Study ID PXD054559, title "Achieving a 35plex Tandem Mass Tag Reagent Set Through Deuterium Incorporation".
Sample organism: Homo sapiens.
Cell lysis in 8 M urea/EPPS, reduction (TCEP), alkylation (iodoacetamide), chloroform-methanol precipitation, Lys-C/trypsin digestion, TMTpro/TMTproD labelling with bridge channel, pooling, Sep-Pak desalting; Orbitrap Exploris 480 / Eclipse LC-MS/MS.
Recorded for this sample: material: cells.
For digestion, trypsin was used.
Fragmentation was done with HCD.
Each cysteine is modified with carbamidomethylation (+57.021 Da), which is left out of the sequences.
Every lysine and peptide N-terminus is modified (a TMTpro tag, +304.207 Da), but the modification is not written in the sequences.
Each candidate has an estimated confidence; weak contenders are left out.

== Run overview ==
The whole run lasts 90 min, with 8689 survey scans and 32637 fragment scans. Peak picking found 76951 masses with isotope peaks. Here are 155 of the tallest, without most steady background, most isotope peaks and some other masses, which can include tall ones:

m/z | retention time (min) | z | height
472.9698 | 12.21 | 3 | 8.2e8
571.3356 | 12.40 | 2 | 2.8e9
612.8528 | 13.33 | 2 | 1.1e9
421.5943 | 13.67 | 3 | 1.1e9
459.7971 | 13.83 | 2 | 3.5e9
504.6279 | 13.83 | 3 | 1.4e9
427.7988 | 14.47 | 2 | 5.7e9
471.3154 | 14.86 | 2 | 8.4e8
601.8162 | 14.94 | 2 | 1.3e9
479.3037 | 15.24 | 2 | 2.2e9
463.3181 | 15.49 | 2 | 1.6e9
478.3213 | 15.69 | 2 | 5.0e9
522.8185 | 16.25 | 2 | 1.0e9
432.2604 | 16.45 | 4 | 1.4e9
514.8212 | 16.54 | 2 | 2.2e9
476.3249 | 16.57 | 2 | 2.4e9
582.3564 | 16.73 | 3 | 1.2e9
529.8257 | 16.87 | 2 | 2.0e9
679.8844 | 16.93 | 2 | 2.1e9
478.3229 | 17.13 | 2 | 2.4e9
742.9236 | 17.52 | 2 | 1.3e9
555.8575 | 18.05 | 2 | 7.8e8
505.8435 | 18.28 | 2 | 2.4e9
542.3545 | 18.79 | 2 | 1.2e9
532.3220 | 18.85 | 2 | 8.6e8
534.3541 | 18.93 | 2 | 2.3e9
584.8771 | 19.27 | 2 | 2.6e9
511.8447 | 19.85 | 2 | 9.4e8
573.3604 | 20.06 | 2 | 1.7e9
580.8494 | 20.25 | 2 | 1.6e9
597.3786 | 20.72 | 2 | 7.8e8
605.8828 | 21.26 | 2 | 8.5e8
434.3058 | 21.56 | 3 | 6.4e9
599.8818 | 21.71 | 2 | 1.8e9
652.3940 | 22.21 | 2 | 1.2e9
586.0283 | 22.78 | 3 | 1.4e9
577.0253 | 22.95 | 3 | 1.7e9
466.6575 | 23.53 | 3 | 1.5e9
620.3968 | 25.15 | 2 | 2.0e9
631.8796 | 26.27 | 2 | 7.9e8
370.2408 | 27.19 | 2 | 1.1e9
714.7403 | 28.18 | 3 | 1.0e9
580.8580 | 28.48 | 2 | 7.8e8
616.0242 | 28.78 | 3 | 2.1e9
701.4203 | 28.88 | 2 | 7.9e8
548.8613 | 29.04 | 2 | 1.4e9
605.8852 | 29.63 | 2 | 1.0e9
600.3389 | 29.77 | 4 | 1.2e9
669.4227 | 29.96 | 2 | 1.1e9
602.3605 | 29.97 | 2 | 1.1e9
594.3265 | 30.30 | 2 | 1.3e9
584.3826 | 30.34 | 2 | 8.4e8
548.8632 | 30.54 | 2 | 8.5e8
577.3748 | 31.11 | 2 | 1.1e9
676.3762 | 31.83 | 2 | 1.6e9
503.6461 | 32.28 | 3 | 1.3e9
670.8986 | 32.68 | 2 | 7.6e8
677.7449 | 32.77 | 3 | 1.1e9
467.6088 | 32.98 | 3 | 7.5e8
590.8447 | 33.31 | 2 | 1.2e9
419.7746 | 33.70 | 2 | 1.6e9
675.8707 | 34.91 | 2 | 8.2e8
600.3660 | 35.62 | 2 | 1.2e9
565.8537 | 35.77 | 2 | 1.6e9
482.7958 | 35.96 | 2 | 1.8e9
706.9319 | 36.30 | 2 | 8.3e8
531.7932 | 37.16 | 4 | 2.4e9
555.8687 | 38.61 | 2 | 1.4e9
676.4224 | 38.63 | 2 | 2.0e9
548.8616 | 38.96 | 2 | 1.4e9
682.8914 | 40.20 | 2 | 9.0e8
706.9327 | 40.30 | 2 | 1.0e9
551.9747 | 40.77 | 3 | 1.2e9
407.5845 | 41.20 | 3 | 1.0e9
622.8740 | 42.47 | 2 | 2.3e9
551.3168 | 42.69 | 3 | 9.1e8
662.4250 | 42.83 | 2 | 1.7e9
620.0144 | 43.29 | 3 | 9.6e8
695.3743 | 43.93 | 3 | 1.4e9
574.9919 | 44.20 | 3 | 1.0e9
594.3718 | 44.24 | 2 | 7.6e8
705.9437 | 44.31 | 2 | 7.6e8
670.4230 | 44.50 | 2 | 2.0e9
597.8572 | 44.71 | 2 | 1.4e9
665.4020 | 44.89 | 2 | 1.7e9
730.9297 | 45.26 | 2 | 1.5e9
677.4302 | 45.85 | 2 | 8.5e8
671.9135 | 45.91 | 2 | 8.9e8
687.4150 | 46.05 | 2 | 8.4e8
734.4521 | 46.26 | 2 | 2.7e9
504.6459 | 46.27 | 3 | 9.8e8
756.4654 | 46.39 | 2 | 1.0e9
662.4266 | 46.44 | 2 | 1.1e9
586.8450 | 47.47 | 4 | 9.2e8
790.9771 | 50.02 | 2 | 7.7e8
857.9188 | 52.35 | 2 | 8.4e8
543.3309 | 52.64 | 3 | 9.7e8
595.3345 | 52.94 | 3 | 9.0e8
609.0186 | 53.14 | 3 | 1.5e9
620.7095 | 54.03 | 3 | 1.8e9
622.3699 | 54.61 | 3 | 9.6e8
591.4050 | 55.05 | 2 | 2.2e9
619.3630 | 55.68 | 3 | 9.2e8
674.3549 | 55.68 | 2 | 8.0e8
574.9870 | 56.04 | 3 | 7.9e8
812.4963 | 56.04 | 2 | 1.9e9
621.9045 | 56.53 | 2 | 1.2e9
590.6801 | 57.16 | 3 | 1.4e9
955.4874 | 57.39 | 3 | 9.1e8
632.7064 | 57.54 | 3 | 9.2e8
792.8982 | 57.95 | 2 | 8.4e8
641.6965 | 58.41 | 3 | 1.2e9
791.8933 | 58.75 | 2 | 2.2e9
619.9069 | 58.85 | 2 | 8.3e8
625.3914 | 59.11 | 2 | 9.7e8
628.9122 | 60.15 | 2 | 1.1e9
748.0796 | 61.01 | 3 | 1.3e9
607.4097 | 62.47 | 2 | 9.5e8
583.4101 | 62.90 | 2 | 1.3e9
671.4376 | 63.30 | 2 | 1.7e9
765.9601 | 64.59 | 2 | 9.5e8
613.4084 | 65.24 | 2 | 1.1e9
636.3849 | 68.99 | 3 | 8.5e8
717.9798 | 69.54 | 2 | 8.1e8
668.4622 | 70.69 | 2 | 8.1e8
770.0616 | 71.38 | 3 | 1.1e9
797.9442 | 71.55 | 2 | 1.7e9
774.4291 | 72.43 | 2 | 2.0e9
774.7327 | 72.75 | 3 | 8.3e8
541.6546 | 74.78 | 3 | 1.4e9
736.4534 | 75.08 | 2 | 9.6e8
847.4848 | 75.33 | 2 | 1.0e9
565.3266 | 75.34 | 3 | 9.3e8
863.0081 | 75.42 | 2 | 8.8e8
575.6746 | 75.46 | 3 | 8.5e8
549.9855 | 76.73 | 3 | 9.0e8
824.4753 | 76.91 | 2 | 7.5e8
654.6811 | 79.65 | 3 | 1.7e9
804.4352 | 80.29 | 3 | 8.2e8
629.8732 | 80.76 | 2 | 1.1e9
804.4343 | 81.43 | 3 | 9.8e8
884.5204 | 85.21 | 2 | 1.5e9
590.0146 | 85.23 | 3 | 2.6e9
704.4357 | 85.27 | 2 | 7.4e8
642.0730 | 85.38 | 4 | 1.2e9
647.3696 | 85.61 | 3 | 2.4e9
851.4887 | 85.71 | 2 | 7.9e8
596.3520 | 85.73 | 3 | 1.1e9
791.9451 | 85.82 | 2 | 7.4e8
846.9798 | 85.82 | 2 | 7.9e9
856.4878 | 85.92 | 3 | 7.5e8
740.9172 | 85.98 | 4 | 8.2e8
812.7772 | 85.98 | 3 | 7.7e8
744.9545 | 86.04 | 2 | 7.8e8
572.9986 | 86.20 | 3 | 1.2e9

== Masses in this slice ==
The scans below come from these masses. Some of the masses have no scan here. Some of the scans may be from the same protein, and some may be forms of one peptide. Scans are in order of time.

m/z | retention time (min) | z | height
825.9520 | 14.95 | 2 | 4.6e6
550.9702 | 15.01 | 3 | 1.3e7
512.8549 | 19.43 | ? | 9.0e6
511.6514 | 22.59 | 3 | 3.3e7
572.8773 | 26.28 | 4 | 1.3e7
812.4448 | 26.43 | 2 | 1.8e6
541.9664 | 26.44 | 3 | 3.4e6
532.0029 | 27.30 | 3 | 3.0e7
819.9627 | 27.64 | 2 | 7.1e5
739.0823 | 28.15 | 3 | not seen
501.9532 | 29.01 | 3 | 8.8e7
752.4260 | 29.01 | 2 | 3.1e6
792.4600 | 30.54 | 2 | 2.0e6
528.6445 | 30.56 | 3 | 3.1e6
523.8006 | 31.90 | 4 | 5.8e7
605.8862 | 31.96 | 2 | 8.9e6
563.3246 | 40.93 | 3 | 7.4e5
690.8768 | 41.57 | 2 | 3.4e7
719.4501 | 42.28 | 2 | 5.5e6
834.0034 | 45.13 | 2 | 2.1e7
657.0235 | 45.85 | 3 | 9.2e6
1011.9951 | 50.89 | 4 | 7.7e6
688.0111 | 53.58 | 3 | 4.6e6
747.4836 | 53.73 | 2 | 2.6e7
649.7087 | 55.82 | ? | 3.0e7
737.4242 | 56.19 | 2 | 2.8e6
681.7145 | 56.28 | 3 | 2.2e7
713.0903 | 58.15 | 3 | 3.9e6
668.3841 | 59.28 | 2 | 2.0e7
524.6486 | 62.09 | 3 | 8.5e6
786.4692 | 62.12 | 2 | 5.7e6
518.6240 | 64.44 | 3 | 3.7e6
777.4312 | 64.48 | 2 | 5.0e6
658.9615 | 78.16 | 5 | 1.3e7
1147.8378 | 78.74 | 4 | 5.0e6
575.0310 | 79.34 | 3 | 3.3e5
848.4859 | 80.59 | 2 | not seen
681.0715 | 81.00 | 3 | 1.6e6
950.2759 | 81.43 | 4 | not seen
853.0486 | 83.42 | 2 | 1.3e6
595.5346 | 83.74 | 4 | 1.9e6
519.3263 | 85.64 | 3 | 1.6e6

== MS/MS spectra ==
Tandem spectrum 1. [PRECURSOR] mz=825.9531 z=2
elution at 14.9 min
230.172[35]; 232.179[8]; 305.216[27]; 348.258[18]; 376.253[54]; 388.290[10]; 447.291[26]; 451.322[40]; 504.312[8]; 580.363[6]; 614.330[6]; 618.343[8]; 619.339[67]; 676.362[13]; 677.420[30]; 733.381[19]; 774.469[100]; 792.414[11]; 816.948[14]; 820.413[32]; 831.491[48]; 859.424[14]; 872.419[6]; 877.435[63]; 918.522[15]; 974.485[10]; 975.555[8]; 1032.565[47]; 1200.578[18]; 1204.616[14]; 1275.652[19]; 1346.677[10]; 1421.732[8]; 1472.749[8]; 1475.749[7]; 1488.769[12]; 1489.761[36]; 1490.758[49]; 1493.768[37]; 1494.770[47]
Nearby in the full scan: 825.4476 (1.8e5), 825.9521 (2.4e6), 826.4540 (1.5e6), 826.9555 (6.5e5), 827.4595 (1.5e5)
Fragment assignments:
305.216,intact tag
348.258,a1
376.253,b1
447.291,b2
451.322,y1
504.312,b3
580.363,y2
619.339,b4
676.362,b5
677.420,y3
733.381,b6
774.469,y4
792.414,a7
816.948,precursor-H2O++
820.413,b7
831.491,y5
859.424,b8-H2O
877.435,b8
918.522,y6
974.485,b9
1032.565,y8
1200.578,b11
1204.616,y10
1275.652,y11
Best candidate: AAGDGGSGPPEK
Match confidence: near certain, 99%
Source protein: E3 ubiquitin-protein ligase BRE1B (RNF40, O75150)

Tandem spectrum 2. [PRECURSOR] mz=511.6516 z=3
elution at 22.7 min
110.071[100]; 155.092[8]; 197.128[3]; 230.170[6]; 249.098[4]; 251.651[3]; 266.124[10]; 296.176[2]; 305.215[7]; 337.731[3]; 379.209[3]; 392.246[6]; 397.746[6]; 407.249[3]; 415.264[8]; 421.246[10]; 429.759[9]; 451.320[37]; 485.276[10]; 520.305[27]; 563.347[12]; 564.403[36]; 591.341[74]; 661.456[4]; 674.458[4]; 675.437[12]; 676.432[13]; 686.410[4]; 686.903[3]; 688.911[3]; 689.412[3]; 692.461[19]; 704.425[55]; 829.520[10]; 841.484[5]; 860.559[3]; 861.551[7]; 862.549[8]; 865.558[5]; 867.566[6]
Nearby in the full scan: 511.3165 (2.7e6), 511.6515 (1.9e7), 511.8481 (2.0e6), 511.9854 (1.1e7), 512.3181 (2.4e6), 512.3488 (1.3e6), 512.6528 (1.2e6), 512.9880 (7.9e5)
Fragment assignments:
110.071,immonium H
266.124,int HQ
305.215,intact tag
379.209,int IHQ
392.246,b1
415.264,y4++
421.246,b5++
451.320,y1
485.276,b6++
520.305,b2
563.347,a3
564.403,y2
591.341,b3
675.437,y3-NH3
676.432,a4
686.410,b4-H2O
692.461,y3
704.425,b4
829.520,y4
841.484,b5
Best candidate: SQAIHQLK
Match confidence: near certain, 99%
Source protein: Lysine--tRNA ligase (KARS1, Q15046)

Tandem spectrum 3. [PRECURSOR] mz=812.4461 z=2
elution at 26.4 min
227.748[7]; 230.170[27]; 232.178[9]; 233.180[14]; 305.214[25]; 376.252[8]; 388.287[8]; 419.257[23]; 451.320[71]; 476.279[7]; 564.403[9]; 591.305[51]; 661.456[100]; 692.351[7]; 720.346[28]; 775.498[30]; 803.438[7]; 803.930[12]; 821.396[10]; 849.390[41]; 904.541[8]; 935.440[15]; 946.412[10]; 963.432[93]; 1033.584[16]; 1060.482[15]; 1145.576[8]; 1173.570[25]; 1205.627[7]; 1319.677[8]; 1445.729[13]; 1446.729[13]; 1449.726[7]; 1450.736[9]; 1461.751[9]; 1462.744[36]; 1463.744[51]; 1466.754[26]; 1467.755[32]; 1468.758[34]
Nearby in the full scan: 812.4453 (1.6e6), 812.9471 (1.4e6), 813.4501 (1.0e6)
Fragment assignments:
305.214,intact tag
419.257,b1
451.320,y1
476.279,b2
564.403,y2
591.305,b3
661.456,y3
692.351,a4
720.346,b4
775.498,y4
803.438,precursor-H2O++
803.930,precursor-NH3++
821.396,a5
849.390,b5
904.541,y5
935.440,a6
946.412,b6-NH3
963.432,b6
1033.584,y6
1060.482,b7
1145.576,a8
1173.570,b8
1205.627,y8
Best candidate: NGDEENPLK
Match confidence: near certain, 99%
Source protein: RNA-binding protein 5 (RBM5, P52756)

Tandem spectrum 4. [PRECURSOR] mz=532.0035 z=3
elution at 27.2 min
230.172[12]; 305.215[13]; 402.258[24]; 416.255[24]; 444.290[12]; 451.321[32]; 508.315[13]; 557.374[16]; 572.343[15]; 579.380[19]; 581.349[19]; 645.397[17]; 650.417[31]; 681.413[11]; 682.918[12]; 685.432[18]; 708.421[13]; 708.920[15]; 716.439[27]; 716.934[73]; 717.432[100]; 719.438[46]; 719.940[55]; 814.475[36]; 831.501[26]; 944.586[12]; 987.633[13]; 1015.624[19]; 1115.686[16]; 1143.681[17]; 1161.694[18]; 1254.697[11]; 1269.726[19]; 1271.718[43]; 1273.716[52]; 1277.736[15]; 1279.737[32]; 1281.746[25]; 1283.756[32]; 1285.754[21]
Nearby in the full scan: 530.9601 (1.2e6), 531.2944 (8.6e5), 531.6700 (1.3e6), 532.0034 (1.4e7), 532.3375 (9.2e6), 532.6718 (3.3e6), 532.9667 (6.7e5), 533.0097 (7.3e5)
Fragment assignments:
305.215,intact tag
416.255,b4++
451.321,y1
508.315,b6++
557.374,b2-NH3
572.343,b7++
579.380,y2
650.417,y3
685.432,b3-NH3
814.475,b4-NH3
831.501,b4
944.586,b5
987.633,a6
1015.624,b6
1115.686,y7-H2O
1143.681,b7
Best candidate: RLQEIAQK
Match confidence: near certain, 98%
Source protein: Ribonucleases P/MRP protein subunit POP1 (POP1, Q99575)

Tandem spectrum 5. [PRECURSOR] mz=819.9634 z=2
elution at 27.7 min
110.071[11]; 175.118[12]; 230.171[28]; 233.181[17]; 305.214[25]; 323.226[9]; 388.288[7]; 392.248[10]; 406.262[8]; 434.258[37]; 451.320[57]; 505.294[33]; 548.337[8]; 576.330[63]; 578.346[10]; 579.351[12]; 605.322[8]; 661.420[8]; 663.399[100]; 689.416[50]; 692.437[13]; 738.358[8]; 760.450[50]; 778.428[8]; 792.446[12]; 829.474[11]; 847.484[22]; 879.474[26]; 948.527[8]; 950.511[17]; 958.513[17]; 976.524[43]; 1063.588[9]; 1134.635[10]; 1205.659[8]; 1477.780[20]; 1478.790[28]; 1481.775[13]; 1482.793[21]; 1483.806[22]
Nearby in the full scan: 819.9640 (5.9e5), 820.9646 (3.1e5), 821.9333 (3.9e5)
Fragment assignments:
305.214,intact tag
406.262,a1
434.258,b1
451.320,y1
505.294,b2
548.337,a3
576.330,b3
661.420,a4
663.399,y3
689.416,b4
760.450,b5
792.446,y4
829.474,b6-H2O
847.484,b6
879.474,y5
948.527,a7
950.511,y6
958.513,b7-H2O
976.524,b7
1063.588,y7
1134.635,y8
1205.659,y9
Best candidate: EAALASEPDK
Match confidence: near certain, 99%
Source protein: Transmembrane protein 98 (TMEM98, Q9Y2Y6)

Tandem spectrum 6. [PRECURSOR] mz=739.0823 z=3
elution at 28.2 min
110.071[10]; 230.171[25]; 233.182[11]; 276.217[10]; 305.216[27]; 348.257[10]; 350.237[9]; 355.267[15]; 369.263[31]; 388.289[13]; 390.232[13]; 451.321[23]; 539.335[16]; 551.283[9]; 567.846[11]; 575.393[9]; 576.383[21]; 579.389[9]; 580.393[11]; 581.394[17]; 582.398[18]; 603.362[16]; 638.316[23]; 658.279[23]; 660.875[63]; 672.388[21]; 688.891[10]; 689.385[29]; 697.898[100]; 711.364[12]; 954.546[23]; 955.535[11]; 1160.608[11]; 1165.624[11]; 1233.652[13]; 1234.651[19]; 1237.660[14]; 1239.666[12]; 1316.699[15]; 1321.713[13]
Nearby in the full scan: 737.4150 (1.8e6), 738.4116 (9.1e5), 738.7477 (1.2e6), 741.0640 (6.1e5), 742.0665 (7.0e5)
Fragment assignments: -
Best candidate: no peptide assigned

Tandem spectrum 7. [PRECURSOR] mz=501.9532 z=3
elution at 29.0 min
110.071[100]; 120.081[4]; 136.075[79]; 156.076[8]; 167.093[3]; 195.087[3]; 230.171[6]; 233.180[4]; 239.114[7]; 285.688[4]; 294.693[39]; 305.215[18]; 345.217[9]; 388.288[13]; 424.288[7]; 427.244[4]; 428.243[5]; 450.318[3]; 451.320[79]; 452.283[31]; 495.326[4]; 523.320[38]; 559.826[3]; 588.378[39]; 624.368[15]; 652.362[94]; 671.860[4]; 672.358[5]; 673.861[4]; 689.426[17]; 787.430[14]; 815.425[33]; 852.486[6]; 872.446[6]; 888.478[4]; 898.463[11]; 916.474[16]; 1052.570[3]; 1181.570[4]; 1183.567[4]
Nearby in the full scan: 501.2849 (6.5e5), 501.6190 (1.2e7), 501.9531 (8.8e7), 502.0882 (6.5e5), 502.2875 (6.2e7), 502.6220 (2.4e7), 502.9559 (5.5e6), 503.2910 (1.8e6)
Fragment assignments:
110.071,immonium H
120.081,immonium F
136.075,immonium Y
239.114,int TH
294.693,y2++
305.215,intact tag
345.217,y3++
424.288,a1
451.320,y1
452.283,b1
495.326,a2
523.320,b2
588.378,y2
624.368,a3
652.362,b3
689.426,y3
787.430,a4
815.425,b4
852.486,y4
888.478,a5
898.463,b5-H2O
916.474,b5
1052.570,y6
Best candidate: FAEYTHK
Match confidence: near certain, 99%
Source protein: Maspardin (SPG21, Q9NZD8)

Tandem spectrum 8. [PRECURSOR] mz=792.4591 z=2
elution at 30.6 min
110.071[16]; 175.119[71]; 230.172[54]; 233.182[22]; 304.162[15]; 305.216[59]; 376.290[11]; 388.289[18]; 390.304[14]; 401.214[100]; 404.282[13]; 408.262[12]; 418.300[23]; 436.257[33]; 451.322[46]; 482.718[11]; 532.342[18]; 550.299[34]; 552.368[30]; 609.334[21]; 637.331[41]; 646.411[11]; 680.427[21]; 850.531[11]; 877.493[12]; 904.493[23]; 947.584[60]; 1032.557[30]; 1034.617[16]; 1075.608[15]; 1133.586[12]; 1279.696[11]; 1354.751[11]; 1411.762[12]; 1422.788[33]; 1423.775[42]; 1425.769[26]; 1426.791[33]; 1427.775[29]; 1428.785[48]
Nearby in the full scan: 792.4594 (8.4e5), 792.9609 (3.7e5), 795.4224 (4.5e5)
Fragment assignments:
305.216,intact tag
408.262,a1
436.257,b1
451.322,y1
550.299,b2
552.368,y2
609.334,a3
637.331,b3
680.427,y3
850.531,y5
904.493,b6
947.584,y6
1032.557,b7
1034.617,y7
1133.586,b8
Best candidate: MNSPGLQTK
Match confidence: near certain, 99%
Source protein: Citron Rho-interacting kinase (CIT, O14578)

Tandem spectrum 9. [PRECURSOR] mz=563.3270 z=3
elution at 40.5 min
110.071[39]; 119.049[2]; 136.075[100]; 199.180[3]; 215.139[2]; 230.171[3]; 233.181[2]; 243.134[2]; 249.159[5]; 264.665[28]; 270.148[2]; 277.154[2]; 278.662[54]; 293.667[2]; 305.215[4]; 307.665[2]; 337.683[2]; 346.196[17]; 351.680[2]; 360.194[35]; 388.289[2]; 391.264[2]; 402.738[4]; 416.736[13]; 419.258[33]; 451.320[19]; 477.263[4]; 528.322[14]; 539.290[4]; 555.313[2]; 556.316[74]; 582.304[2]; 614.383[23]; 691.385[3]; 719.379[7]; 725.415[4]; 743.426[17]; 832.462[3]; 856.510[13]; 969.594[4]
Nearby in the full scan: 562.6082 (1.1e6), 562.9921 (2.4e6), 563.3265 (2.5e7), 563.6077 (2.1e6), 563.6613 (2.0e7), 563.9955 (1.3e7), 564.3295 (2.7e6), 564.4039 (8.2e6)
Fragment assignments:
110.071,immonium H
136.075,immonium Y
215.139,int LE-CO
243.134,int LE
249.159,int YL-CO
270.148,b2-NH3++
277.154,int YL
278.662,b2++
305.215,intact tag
351.680,b3-NH3++
360.194,b3++
391.264,a1
416.736,b4++
419.258,b1
451.320,y1
528.322,a2
539.290,b2-NH3
556.316,b2
614.383,y2
691.385,a3
719.379,b3
725.415,y3-H2O
743.426,y3
832.462,b4
856.510,y4
969.594,y5
Best candidate: NHYLLEYK
Match confidence: near certain, 99%
Source protein: SH3 domain-binding protein 4 (SH3BP4, Q9P0V3)

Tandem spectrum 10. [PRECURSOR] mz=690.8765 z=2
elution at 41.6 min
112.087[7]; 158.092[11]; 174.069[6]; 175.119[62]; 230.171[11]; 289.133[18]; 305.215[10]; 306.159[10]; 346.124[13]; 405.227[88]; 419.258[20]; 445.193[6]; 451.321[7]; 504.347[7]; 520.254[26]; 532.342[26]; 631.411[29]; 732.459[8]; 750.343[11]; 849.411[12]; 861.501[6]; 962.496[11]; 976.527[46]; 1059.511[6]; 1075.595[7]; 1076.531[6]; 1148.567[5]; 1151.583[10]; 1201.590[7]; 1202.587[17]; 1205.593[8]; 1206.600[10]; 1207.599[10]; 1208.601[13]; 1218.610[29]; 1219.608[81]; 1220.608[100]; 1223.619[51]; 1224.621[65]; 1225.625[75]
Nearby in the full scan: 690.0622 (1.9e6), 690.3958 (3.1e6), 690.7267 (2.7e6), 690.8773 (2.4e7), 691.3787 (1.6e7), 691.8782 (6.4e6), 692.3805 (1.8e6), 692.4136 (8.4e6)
Fragment assignments:
112.087,immonium R-NH3
158.092,y1-NH3
175.119,y1
289.133,y2-NH3
305.215,intact tag
306.159,y2
346.124,int TED
405.227,y3
419.258,b1
445.193,int VTED
504.347,a2
520.254,y4
532.342,b2
631.411,b3
732.459,b4
750.343,y6
849.411,y7
861.501,b5
962.496,y8
976.527,b6
1075.595,b7
Best candidate: NLVTEDVMR
Match confidence: near certain, 99%
Source protein: Glucose-6-phosphate isomerase (GPI, P06744)

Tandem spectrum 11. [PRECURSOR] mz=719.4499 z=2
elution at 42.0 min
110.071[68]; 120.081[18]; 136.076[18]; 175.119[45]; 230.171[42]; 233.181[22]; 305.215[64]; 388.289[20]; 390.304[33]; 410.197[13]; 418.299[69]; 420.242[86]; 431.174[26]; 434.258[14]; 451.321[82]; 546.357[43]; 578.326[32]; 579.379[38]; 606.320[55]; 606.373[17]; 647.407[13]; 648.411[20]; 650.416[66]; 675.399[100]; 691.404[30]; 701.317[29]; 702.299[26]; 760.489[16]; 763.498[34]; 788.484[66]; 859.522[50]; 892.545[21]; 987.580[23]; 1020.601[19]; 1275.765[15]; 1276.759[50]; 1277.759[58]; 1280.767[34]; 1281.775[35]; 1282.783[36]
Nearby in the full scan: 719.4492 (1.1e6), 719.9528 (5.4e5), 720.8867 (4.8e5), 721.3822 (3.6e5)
Against scan 4, this peptide measures about 156.10 Da lighter. The peaks in common include scan 4's y1, y2 and y3. Moved by the same mass: scan 4's b4 to 675.399 (b3 here), b5 to 788.484 (b4 here), b6 to 859.522 (b5 here), b7 to 987.580 (b6 here).
Fragment assignments:
305.215,intact tag
390.304,a1
418.299,b1
451.321,y1
546.357,b2
579.379,y2
647.407,a3
650.416,y3
675.399,b3
760.489,a4
763.498,y4
788.484,b4
859.522,b5
892.545,y5
987.580,b6
1020.601,y6
Best candidate: LQEIAQK
Match confidence: likely, 65%
Close rivals: LQELAQK - long shot, 35%
The I/L forms fit the peaks equally well.
Source protein: Ribonucleases P/MRP protein subunit POP1 (POP1, Q99575) (or a close relative)

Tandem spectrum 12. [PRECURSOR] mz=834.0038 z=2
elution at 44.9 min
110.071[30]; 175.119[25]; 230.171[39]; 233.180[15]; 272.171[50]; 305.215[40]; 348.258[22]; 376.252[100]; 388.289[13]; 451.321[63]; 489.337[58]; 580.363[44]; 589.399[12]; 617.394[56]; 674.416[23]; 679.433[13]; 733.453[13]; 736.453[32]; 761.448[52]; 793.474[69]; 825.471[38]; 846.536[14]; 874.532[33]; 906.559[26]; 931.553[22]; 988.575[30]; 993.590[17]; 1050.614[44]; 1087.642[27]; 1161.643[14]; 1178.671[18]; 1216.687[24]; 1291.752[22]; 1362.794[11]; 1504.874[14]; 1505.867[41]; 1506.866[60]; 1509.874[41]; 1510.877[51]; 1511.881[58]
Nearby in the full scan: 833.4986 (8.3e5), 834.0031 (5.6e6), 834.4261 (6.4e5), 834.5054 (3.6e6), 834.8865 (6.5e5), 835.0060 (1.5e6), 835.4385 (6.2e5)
Fragment assignments:
305.215,intact tag
348.258,a1
376.252,b1
451.321,y1
489.337,b2
580.363,y2
589.399,a3
617.394,b3
674.416,b4
679.433,y3
733.453,a5
736.453,y4
761.448,b5
793.474,y5
846.536,a6
874.532,b6
906.559,y6
931.553,b7
988.575,b8
993.590,y7
1050.614,y8
1087.642,b9
1161.643,y9-NH3
1178.671,y9
1216.687,b10
1291.752,y10
Best candidate: ALQGSLGGVEK
Match confidence: near certain, 99%
Source protein: E3 ubiquitin-protein ligase BRE1B (RNF40, O75150)

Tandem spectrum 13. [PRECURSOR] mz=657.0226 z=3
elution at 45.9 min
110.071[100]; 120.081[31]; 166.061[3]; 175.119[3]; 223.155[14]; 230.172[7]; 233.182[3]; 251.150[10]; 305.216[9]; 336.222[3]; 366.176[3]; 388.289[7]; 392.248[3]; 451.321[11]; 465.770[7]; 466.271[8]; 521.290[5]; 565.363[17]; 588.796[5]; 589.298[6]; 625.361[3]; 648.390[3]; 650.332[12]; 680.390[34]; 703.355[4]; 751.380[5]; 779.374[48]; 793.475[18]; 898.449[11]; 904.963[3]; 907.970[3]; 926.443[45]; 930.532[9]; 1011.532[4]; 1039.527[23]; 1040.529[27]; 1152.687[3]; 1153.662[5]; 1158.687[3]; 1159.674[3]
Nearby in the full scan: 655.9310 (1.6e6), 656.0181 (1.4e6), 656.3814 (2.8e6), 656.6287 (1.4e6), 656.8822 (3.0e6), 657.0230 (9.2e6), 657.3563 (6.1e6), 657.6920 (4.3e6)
Fragment assignments:
110.071,immonium H
120.081,immonium F
223.155,int IH-CO
251.150,int IH
305.216,intact tag
366.176,int HIN(+0.98)
392.248,b1
451.321,y1
465.770,y5++
466.271,y5++ isotope
521.290,b2
565.363,y2
588.796,b7++
589.298,b7++ isotope
650.332,b3
680.390,y3
751.380,a4
779.374,b4
793.475,y4
898.449,a5
926.443,b5
930.532,y5
1011.532,a6
1039.527,b6
1040.529,b6 isotope
Best candidate: SEEEFIHIN(+0.98)NK
Match confidence: near certain, 98%
Source protein: Lysine--tRNA ligase (KARS1, Q15046)

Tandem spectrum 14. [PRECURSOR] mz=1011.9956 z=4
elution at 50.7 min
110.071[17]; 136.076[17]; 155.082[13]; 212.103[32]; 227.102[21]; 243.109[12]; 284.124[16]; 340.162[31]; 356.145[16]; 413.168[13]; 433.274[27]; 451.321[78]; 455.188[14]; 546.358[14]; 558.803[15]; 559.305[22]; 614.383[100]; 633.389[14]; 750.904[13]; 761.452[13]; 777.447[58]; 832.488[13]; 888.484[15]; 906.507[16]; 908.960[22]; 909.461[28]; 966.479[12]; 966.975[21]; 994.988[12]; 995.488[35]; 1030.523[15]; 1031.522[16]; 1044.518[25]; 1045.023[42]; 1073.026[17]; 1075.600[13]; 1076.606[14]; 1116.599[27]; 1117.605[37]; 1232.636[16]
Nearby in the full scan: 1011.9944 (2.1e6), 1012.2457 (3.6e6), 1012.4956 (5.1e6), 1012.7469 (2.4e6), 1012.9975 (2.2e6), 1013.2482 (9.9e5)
Fragment assignments:
110.071,immonium H
136.076,immonium Y
155.082,int GP
212.103,int PN
227.102,int PE
243.109,int NQ
284.124,int GPE
340.162,int HTT
356.145,int PEE
413.168,int GPEE
433.274,b1
451.321,y1
455.188,int HTTD
546.358,b2
558.803,y6++
614.383,y2
633.389,b3
761.452,b4
777.447,y3
832.488,b5
888.484,y4-NH3
1075.600,b8
1076.606,b8 isotope
1116.599,y6
Best candidate: QLSQATAAATNHTTDN(+0.98)GVGPEEESVDPNQYYK
Match confidence: toss-up, 45%
Close rivals: QLSQATAAATN(+0.98)HTTDNGVGPEEESVDPNQYYK - long shot, 30%; something unlisted - long shot, 25%
Too few site-determining ions to place the modification firmly.
Source protein: Lysine--tRNA ligase (KARS1, Q15046), if the peptide is right

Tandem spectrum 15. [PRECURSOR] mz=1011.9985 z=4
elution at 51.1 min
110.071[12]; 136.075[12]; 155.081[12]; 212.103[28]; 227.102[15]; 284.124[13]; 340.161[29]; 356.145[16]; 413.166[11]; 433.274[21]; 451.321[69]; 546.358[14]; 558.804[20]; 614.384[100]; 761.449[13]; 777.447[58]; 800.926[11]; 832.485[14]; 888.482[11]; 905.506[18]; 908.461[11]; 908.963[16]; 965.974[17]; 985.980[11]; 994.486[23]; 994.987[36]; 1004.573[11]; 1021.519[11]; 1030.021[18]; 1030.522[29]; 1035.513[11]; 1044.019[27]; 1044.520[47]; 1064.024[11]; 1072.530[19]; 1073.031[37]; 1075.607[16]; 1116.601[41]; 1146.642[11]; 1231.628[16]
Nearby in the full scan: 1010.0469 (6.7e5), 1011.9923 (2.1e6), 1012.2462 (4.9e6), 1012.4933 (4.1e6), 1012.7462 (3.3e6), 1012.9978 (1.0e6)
Fragment assignments:
110.071,immonium H
136.075,immonium Y
155.081,int GP
212.103,int PN
227.102,int PE
284.124,int GPE
340.161,int HTT
356.145,int PEE
413.166,int GPEE
433.274,b1
451.321,y1
546.358,b2
558.804,y6++
614.384,y2
761.449,b4
777.447,y3
832.485,b5
888.482,y4-NH3
905.506,y4
908.461,b15++
908.963,b15++ isotope
965.974,b16++
985.980,b17-NH3++
994.486,b17++
994.987,b17++ isotope
1004.573,b7
1035.513,b18-NH3++
1044.019,b18++
1044.520,b18++ isotope
1064.024,b19-NH3++
1072.530,b19++
1073.031,b19++ isotope
1075.607,b8
1116.601,y6
1146.642,b9
1231.628,y7
Best candidate: QLSQATAAATNHTTDN(+0.98)GVGPEEESVDPNQYYK
Match confidence: likely, 75%
Close rivals: QLSQATAAATN(+0.98)HTTDNGVGPEEESVDPNQYYK - long shot, 15%
Too few site-determining ions to place the modification firmly.
Source protein: Lysine--tRNA ligase (KARS1, Q15046)

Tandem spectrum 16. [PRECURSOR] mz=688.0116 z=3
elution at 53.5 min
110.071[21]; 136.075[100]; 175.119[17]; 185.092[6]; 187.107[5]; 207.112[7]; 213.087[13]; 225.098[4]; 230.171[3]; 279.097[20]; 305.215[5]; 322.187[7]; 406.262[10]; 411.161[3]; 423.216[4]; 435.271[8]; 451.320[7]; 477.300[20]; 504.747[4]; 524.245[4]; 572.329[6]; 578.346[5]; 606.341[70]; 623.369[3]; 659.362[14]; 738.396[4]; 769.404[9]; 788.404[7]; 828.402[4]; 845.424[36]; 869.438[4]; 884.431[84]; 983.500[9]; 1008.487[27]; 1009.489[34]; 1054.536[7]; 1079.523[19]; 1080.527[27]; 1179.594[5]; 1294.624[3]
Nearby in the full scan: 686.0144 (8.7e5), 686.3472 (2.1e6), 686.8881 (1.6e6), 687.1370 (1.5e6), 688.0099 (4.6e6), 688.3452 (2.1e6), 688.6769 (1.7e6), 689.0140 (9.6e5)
Fragment assignments:
110.071,immonium H
136.075,immonium Y
175.119,y1
225.098,int SH
279.097,int YD
305.215,intact tag
322.187,y2
406.262,b1
411.161,int GESH
423.216,y7++
435.271,y3
477.300,b2
504.747,y8++
572.329,y4
578.346,a3
606.341,b3
659.362,y5
769.404,b4
788.404,y6
828.402,y7-NH3
845.424,y7
884.431,b5
983.500,b6
1008.487,y8
1009.489,y8 isotope
1054.536,b7
1079.523,y9
Best candidate: TAEYDVAYGESHLFR
Match confidence: near certain, 99%
Source protein: Collagen alpha-1(VI) chain (COL6A1, P12109)

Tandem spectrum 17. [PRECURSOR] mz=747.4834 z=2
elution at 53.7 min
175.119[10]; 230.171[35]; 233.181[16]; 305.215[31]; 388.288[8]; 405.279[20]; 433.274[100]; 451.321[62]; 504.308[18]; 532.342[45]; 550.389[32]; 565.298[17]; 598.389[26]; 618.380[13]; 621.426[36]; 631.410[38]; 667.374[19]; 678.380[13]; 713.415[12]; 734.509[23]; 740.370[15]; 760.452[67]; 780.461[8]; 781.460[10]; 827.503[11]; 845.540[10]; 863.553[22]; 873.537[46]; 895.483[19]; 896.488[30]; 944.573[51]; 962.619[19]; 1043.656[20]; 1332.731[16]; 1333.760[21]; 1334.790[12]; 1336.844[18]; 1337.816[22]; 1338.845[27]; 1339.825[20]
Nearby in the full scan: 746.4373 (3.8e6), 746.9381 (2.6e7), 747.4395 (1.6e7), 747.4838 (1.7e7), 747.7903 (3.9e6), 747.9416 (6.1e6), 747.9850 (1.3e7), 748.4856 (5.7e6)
Fragment assignments:
305.215,intact tag
405.279,a1
433.274,b1
451.321,y1
532.342,b2
550.389,y2
621.426,y3
631.410,b3
734.509,y4
760.452,b4
845.540,y5-H2O
863.553,y5
873.537,b5
944.573,b6
962.619,y6
Best candidate: QVVELAVK
Match confidence: near certain, 99%
Source protein: Citron Rho-interacting kinase (CIT, O14578)

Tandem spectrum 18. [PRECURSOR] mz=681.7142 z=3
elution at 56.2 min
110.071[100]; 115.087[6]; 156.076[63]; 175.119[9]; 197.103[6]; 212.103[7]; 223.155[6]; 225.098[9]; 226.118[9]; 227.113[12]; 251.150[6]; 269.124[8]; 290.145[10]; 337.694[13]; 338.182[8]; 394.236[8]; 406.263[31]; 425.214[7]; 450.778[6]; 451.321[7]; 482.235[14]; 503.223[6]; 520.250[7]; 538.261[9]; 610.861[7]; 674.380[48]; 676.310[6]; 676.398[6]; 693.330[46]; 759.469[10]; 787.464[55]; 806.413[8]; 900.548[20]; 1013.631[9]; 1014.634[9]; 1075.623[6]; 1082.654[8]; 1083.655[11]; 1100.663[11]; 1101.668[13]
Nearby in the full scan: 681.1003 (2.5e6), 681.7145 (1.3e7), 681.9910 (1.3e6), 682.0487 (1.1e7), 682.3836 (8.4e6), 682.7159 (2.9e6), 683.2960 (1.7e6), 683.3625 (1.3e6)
Fragment assignments:
110.071,immonium H
156.076,y1
197.103,int SH-CO
212.103,int PN
223.155,int HL-CO
225.098,int SH
227.113,y2
251.150,int HL
269.124,int PNG
338.182,int LSH
406.263,b1
425.214,y4
482.235,y5
538.261,int PNGPTA
674.380,b4
676.310,y7-NH3
693.330,y7
759.469,a5
787.464,b5
806.413,y8
900.548,b6
1013.631,b7
1014.634,b7 isotope
1082.654,b8-H2O
1083.655,b8-H2O isotope
1100.663,b8
1101.668,b8 isotope
Best candidate: TPNGLILSHLPNGPTAH
Match confidence: near certain, 99%
Source protein: Ribosome production factor 1 (RPF1, Q9H9Y2)

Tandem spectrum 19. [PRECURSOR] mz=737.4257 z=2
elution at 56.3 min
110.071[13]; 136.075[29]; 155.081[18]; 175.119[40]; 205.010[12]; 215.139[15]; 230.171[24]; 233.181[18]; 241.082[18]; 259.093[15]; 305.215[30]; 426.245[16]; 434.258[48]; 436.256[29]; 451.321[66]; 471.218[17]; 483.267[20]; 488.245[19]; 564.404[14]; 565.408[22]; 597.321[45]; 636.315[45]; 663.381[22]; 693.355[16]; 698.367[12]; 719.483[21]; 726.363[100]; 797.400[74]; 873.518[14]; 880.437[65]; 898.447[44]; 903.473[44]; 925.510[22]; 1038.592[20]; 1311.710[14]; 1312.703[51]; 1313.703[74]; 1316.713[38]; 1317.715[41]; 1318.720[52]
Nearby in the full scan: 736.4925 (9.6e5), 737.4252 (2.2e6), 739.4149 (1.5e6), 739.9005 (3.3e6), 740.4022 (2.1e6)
Fragment assignments:
175.119,y1
305.215,intact tag
436.256,b1
471.218,y4-NH3
488.245,y4
663.381,b4
873.518,b6
925.510,y9
1038.592,y10
Best candidate: MIGGPILPSER
Match confidence: very likely, 90%
Source protein: Alpha-aminoadipic semialdehyde dehydrogenase (ALDH7A1, P49419)

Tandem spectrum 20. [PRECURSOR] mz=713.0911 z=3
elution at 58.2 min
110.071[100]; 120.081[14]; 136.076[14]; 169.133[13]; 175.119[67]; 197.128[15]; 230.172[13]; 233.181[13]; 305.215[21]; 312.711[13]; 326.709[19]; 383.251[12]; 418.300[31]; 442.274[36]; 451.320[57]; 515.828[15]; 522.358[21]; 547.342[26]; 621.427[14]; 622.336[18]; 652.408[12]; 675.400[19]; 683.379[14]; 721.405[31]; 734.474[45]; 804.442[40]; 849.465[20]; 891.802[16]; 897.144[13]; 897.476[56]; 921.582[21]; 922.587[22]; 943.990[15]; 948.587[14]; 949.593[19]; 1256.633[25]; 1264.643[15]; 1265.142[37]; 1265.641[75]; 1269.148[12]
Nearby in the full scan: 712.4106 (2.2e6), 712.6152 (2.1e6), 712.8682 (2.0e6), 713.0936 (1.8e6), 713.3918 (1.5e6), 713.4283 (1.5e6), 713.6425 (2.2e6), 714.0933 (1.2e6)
Fragment assignments:
110.071,immonium H
305.215,intact tag
326.709,b3++
383.251,b4++
442.274,b1
451.320,y1
522.358,y2
621.427,y3
652.408,b3
921.582,b6
922.587,b6 isotope
948.587,y6
Best candidate: HPLLVGHMPVMVAK
Match confidence: near certain, 99%
Source protein: Rho guanine nucleotide exchange factor 10 (ARHGEF10, O15013)

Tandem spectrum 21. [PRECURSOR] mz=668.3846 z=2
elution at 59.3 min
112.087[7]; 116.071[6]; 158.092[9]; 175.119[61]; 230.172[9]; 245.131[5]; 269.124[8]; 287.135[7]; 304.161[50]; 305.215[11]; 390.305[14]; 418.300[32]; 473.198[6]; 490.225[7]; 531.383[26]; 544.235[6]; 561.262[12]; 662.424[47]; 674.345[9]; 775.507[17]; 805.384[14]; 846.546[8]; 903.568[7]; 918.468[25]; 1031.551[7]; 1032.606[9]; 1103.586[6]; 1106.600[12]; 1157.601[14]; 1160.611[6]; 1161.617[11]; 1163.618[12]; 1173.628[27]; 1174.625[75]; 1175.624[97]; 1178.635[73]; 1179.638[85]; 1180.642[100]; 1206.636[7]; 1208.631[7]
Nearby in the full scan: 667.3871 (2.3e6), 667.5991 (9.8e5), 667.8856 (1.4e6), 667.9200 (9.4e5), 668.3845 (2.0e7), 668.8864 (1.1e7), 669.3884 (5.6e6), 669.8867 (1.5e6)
Fragment assignments:
112.087,immonium R-NH3
158.092,y1-NH3
175.119,y1
287.135,y2-NH3
304.161,y2
305.215,intact tag
390.305,a1
418.300,b1
473.198,y4-NH3
490.225,y4
531.383,b2
544.235,y5-NH3
561.262,y5
662.424,b3
674.345,y6
775.507,b4
805.384,y7
846.546,b5
903.568,b6
918.468,y8
1032.606,b7
Best candidate: LLMIAGEER
Match confidence: near certain, 99%
Source protein: Citron Rho-interacting kinase (CIT, O14578)

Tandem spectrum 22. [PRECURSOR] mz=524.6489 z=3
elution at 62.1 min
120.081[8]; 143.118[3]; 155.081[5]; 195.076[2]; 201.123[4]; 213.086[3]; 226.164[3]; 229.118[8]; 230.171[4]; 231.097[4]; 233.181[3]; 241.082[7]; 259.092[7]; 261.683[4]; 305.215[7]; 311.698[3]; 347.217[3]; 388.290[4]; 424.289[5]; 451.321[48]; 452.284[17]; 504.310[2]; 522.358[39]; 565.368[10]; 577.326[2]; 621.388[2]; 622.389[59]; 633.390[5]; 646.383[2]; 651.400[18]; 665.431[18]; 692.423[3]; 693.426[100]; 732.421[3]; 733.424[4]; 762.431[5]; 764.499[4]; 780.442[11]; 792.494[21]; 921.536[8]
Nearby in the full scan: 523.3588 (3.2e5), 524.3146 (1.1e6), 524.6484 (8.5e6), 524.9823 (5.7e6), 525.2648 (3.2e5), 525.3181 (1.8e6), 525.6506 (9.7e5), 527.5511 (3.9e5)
Fragment assignments:
120.081,immonium F
201.123,int VE-CO
226.164,y1++
229.118,int VE
231.097,int EE-CO
241.082,int EE-H2O
259.092,int EE
261.683,y2++
305.215,intact tag
424.289,a1
451.321,y1
452.284,b1
522.358,y2
565.368,b2
622.389,b3
633.390,y3-H2O
651.400,y3
665.431,a4
693.426,b4
762.431,y4-H2O
764.499,a5
780.442,y4
792.494,b5
921.536,b6
Best candidate: FLGAVEEAK
Match confidence: near certain, 99%
Source protein: Alpha-aminoadipic semialdehyde dehydrogenase (ALDH7A1, P49419)

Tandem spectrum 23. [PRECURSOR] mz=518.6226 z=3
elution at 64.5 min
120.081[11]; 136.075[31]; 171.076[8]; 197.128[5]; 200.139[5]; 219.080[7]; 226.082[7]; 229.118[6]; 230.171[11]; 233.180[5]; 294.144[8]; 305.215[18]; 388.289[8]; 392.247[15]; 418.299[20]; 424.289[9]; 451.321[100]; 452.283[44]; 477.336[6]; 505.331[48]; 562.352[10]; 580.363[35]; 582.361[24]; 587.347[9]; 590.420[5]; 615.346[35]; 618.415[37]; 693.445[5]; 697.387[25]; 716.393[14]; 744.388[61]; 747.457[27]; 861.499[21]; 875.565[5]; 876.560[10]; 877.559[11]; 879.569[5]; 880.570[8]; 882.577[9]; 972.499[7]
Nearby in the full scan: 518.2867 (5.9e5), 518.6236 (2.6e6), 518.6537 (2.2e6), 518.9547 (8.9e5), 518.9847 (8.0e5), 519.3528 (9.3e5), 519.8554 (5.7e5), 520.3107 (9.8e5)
Fragment assignments:
120.081,immonium F
136.075,immonium Y
229.118,int ID
305.215,intact tag
424.289,a1
451.321,y1
452.283,b1
582.361,y2
587.347,a2
615.346,b2
697.387,y3
716.393,a3
744.388,b3
972.499,b5
Best candidate: FYEIDMK
Match confidence: near certain, 99%
Source protein: Citron Rho-interacting kinase (CIT, O14578)

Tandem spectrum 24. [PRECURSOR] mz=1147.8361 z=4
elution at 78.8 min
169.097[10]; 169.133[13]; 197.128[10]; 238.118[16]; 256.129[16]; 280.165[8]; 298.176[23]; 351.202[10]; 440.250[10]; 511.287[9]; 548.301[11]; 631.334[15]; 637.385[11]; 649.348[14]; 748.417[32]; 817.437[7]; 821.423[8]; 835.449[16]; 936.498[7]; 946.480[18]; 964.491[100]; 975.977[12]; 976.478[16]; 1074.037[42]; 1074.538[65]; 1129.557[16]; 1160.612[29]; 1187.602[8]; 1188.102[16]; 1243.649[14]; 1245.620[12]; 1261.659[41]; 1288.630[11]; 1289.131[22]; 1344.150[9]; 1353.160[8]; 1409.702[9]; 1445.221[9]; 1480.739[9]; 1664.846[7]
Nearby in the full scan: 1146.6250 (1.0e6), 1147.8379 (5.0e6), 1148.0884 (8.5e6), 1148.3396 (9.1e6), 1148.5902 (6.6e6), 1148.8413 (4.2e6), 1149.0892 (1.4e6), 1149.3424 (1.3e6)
Fragment assignments:
169.097,int PA
169.133,int PV-CO
197.128,int PV
238.118,int PAS-H2O
256.129,int PAS
280.165,int PVT-H2O
298.176,int PVT
440.250,int PASLA
511.287,int PASLAA
548.301,b2
631.334,b3-H2O
637.385,y3
649.348,b3
748.417,b4
817.437,b5-H2O
821.423,y11++
835.449,b5
936.498,a6
946.480,b6-H2O
964.491,b6
975.977,y14++
976.478,y14++ isotope
1074.037,y16++
1074.538,y16++ isotope
1129.557,y17-NH3++
1160.612,b8
1187.602,y18++
1188.102,y18++ isotope
1243.649,b9-H2O
1261.659,b9
1288.630,y20++
1289.131,y20++ isotope
1344.150,y21-NH3++
Best candidate: QDTVSEPVTPASLAALQSDVQPVGHDYVEEVRNDEGK
Match confidence: very likely, 90%
Source protein: Zinc finger RNA-binding protein (ZFR, Q96KR1)

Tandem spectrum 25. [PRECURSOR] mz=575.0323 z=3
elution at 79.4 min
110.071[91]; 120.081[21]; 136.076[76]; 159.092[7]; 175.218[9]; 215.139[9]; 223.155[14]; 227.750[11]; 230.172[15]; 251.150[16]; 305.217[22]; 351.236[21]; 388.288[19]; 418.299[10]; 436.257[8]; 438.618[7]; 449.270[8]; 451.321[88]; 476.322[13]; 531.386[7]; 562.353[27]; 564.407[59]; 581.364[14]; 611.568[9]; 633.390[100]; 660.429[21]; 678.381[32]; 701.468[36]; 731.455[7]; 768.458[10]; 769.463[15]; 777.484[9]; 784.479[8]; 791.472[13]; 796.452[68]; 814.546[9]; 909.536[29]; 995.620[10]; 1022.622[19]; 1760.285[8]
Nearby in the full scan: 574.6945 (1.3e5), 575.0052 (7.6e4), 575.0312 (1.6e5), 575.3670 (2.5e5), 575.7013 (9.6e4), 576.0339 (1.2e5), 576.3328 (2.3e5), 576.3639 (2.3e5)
Fragment assignments:
110.071,immonium H
136.076,immonium Y
223.155,int LH-CO
251.150,int LH
305.217,intact tag
351.236,y3++
449.270,b2
451.321,y1
562.353,b3
564.407,y2
581.364,y7++
633.390,b4
701.468,y3
768.458,a5
796.452,b5
814.546,y4
909.536,b6
1022.622,b7
Best candidate: SGIAYILHLK
Match confidence: near certain, 99%
Source protein: Low-density lipoprotein receptor-related protein 2 (LRP2, P98164)

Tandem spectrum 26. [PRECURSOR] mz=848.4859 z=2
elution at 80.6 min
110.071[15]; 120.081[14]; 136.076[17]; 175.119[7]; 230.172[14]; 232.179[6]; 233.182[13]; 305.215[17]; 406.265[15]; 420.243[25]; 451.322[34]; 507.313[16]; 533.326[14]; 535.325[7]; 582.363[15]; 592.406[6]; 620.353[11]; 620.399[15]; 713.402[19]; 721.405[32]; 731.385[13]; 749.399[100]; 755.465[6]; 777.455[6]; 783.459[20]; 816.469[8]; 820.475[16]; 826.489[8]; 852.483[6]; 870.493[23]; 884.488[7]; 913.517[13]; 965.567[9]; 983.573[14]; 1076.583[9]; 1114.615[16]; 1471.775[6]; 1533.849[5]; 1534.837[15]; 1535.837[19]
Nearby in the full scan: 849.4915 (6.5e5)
Fragment assignments:
136.076,immonium Y
305.215,intact tag
406.265,b1
451.322,y1
507.313,b2
582.363,y2
592.406,a3
620.399,b3
713.402,y3
755.465,a4
783.459,b4
826.489,y4
852.483,b5-H2O
870.493,b5
913.517,y5
965.567,b6-H2O
983.573,b6
1076.583,y6
1114.615,b7
Best candidate: TTLYSLMMK
Match confidence: near certain, 99%
Source protein: Rho guanine nucleotide exchange factor 10 (ARHGEF10, O15013)

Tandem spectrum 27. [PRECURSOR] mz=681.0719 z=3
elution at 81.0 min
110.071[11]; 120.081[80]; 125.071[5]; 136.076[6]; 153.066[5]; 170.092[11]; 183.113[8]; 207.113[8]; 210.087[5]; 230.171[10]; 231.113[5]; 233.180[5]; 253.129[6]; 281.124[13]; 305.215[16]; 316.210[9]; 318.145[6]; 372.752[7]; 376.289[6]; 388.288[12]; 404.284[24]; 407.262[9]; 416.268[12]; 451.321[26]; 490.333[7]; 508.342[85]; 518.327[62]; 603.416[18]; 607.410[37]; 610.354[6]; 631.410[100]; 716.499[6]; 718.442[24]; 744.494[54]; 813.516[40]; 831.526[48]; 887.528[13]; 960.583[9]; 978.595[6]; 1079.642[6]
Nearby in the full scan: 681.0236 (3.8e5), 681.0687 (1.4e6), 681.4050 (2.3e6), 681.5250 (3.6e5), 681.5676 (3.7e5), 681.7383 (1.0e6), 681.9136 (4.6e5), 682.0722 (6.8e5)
Fragment assignments:
120.081,immonium F
305.215,intact tag
376.289,a1
404.284,b1
451.321,y1
490.333,a2
508.342,y2
518.327,b2
603.416,a3
607.410,y3
631.410,b3
716.499,a4
718.442,y4-NH3
744.494,b4
813.516,b5-H2O
831.526,b5
887.528,y6-H2O
960.583,b6-H2O
978.595,b6
1079.642,b7
Best candidate: VNLLSFTGST(-18.01)QVGK
Match confidence: toss-up, 55%
Close rivals: VNLLSFTGS(-18.01)TQVGK - long shot, 30%; something unlisted - long shot, 15%
Too few site-determining ions to place the modification firmly.
Source protein: Alpha-aminoadipic semialdehyde dehydrogenase (ALDH7A1, P49419)

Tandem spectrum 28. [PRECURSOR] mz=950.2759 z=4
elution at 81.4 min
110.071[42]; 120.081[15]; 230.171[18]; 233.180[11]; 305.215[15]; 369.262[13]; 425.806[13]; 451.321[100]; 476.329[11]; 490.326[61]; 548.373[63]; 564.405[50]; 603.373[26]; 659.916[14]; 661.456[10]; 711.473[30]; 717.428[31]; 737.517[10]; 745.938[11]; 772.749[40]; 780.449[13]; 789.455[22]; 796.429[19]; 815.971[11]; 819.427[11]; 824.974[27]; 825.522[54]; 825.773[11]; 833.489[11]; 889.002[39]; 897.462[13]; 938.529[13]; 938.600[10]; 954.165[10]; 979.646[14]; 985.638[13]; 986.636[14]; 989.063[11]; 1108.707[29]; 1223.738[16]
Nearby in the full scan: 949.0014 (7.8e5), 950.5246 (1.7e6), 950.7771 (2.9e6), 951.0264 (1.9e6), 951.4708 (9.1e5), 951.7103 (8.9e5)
Fragment assignments:
110.071,immonium H
120.081,immonium F
305.215,intact tag
369.262,b1++
425.806,b2++
451.321,y1
490.326,b3++
564.405,y2
603.373,b5++
659.916,b6++
711.473,y3
717.428,b7++
737.517,b1
745.938,b8++
772.749,b16+++
780.449,b9-H2O++
789.455,b9++
796.429,b17+++
815.971,b10-H2O++
824.974,b10++
825.522,y4
889.002,b11++
897.462,b20+++
938.600,y5
954.165,b22+++
979.646,b3
989.063,b13++
1108.707,y7
1223.738,y8
Best candidate: KIEPELDGSAQVTSHDASTN(+0.98)GLINFIK
Match confidence: very likely, 95%
Source protein: Glucose-6-phosphate isomerase (GPI, P06744)

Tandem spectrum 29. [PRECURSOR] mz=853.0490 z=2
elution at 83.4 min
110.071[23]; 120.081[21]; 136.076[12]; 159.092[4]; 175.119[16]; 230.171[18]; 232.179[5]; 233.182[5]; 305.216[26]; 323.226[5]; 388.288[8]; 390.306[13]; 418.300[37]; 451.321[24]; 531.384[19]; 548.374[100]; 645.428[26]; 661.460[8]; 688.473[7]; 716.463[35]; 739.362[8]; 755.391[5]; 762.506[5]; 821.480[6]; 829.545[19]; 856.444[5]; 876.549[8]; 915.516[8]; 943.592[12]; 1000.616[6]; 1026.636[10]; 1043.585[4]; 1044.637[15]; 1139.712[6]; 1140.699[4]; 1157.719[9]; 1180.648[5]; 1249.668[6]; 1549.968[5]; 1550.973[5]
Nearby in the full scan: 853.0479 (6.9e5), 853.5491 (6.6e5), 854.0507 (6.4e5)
Fragment assignments:
305.216,intact tag
390.306,a1
418.300,b1
451.321,y1
531.384,b2
548.374,y2
645.428,b3
661.460,y3
688.473,a4
716.463,b4
762.506,y4
829.545,b5
876.549,y5
943.592,b6
1026.636,b7-H2O
1044.637,b7
1139.712,b8-H2O
1140.699,b8-NH3
1157.719,b8
Best candidate: LLNAINTLPK
Match confidence: near certain, 99%
Source protein: E3 ubiquitin-protein ligase DZIP3 (DZIP3, Q86Y13)

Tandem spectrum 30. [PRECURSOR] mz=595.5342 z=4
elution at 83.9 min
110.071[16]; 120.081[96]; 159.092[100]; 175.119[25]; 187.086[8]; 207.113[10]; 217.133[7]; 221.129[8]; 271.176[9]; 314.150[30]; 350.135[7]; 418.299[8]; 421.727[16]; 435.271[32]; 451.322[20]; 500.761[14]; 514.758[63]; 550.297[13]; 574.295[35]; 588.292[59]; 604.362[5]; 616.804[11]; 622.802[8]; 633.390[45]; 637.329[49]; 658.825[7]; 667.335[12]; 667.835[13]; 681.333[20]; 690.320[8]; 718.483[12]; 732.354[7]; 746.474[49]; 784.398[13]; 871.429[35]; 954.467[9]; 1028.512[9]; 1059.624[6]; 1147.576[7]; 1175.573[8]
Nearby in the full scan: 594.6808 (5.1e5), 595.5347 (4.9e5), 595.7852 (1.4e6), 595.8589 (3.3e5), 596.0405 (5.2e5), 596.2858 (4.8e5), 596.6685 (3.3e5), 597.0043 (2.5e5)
Fragment assignments:
110.071,immonium H
120.081,immonium F
159.092,immonium W
175.119,y1
271.176,y2-NH3
350.135,int FSD
421.727,b4++
435.271,y3
514.758,b6++
550.297,y4
588.292,b7++
637.329,y5
681.333,b8++
784.398,y6
871.429,y7
954.467,y8-CH4SO
1028.512,b6
1147.576,a7
1175.573,b7
Best candidate: RHEDGEFWM(+15.99)SFSDFLR
Match confidence: near certain, 99%
Source protein: Calpain-2 catalytic subunit (CAPN2, P17655)

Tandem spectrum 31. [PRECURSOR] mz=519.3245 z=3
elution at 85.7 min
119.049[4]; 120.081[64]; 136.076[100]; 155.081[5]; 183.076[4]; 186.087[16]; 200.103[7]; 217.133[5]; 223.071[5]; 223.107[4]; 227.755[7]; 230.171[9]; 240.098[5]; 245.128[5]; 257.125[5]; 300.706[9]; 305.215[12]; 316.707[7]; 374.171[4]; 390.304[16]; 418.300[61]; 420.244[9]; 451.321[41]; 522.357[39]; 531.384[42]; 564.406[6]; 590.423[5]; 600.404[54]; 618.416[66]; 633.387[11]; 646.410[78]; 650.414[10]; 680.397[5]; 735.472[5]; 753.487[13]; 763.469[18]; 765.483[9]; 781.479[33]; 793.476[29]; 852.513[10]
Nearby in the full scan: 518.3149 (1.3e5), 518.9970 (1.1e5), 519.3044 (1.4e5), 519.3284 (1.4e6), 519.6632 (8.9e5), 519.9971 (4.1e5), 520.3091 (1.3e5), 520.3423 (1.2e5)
Fragment assignments:
120.081,immonium F
200.103,int QA
305.215,intact tag
390.304,a1
418.300,b1
451.321,y1
522.357,y2
531.384,b2
618.416,a3
633.387,y3-NH3
646.410,b3
650.414,y3
765.483,a4
793.476,b4
Best candidate: LIDFLQAK
Match confidence: very likely, 90%
Source protein: Citron Rho-interacting kinase (CIT, O14578)

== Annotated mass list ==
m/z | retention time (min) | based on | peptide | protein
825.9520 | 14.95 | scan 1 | AAGDGGSGPPEK | RNF40
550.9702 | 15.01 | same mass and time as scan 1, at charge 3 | AAGDGGSGPPEK | RNF40
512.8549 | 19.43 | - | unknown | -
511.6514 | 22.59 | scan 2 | SQAIHQLK | KARS1
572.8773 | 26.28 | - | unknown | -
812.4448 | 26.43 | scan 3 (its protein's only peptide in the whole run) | NGDEENPLK | RBM5 (rests on one peptide)
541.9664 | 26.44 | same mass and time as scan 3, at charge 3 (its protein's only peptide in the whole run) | NGDEENPLK | RBM5 (rests on one peptide)
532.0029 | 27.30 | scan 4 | RLQEIAQK | POP1
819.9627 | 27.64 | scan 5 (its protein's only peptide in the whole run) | EAALASEPDK | TMEM98 (rests on one peptide)
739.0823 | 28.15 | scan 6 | unknown | -
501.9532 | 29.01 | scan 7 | FAEYTHK | SPG21
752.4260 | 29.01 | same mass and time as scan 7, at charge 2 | FAEYTHK | SPG21
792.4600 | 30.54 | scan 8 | MNSPGLQTK | CIT
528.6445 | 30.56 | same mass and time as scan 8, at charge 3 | MNSPGLQTK | CIT
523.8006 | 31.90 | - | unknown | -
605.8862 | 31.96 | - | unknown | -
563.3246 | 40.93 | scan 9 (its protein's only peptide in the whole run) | NHYLLEYK | SH3BP4 (rests on one peptide)
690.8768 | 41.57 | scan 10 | NLVTEDVMR | GPI
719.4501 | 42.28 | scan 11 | LQEIAQK (I or L uncertain) | POP1 (or a close relative)
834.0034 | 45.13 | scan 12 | ALQGSLGGVEK | RNF40
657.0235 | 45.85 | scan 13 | SEEEFIHIN(+0.98)NK | KARS1
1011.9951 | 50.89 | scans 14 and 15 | QLSQATAAATNHTTDN(+0.98)GVGPEEESVDPNQYYK (site uncertain) | KARS1
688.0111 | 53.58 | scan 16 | TAEYDVAYGESHLFR | COL6A1
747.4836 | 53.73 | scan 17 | QVVELAVK | CIT
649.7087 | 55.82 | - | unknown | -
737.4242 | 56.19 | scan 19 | MIGGPILPSER | ALDH7A1
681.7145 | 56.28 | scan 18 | TPNGLILSHLPNGPTAH | RPF1
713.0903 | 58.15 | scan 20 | HPLLVGHMPVMVAK | ARHGEF10
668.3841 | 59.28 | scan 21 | LLMIAGEER | CIT
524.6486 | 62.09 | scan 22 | FLGAVEEAK | ALDH7A1
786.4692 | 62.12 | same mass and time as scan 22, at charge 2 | FLGAVEEAK | ALDH7A1
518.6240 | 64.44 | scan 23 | FYEIDMK | CIT
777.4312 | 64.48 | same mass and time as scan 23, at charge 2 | FYEIDMK | CIT
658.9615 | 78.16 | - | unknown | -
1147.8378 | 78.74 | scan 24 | QDTVSEPVTPASLAALQSDVQPVGHDYVEEVRNDEGK | ZFR
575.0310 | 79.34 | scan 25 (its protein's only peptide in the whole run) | SGIAYILHLK | LRP2 (rests on one peptide)
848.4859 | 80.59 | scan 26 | TTLYSLMMK | ARHGEF10
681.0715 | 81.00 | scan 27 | VNLLSFTGST(-18.01)QVGK (site uncertain) | ALDH7A1
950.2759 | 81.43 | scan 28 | KIEPELDGSAQVTSHDASTN(+0.98)GLINFIK | GPI
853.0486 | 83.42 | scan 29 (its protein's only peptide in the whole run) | LLNAINTLPK | DZIP3 (rests on one peptide)
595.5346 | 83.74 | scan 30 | RHEDGEFWM(+15.99)SFSDFLR | CAPN2
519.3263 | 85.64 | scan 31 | LIDFLQAK | CIT

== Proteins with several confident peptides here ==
- Scans 1 and 12: 2 peptides of E3 ubiquitin-protein ligase BRE1B (RNF40, O75150). These scans cover residues 9-20 and 837-847 of its 1001 residues.
- Scans 2, 13 and 15: 3 peptides of Lysine--tRNA ligase (KARS1, Q15046). These scans cover residues 47-78, 81-88 and 165-175 of its 597 residues. Scan 14 may belong here too.
- Scans 4 and 11: 2 peptides of Ribonucleases P/MRP protein subunit POP1 (POP1, Q99575). These scans cover residues 154-161 of its 1024 residues. 1 of the peptides could also come from a close relative.
- Scans 8, 17, 21, 23 and 31: 5 peptides of Citron Rho-interacting kinase (CIT, O14578). These scans cover residues 1087-1094, 1222-1229, 1430-1438, 1644-1652 and 1751-1757 of its 2027 residues.
- Scans 10 and 28: 2 peptides of Glucose-6-phosphate isomerase (GPI, P06744). These scans cover residues 58-66 and 524-550 of its 558 residues.
- Scans 19, 22 and 27: 3 peptides of Alpha-aminoadipic semialdehyde dehydrogenase (ALDH7A1, P49419). These scans cover residues 163-173, 267-280 and 381-389 of its 539 residues.
- Scans 20 and 26: 2 peptides of Rho guanine nucleotide exchange factor 10 (ARHGEF10, O15013). These scans cover residues 554-562 and 877-890 of its 1369 residues.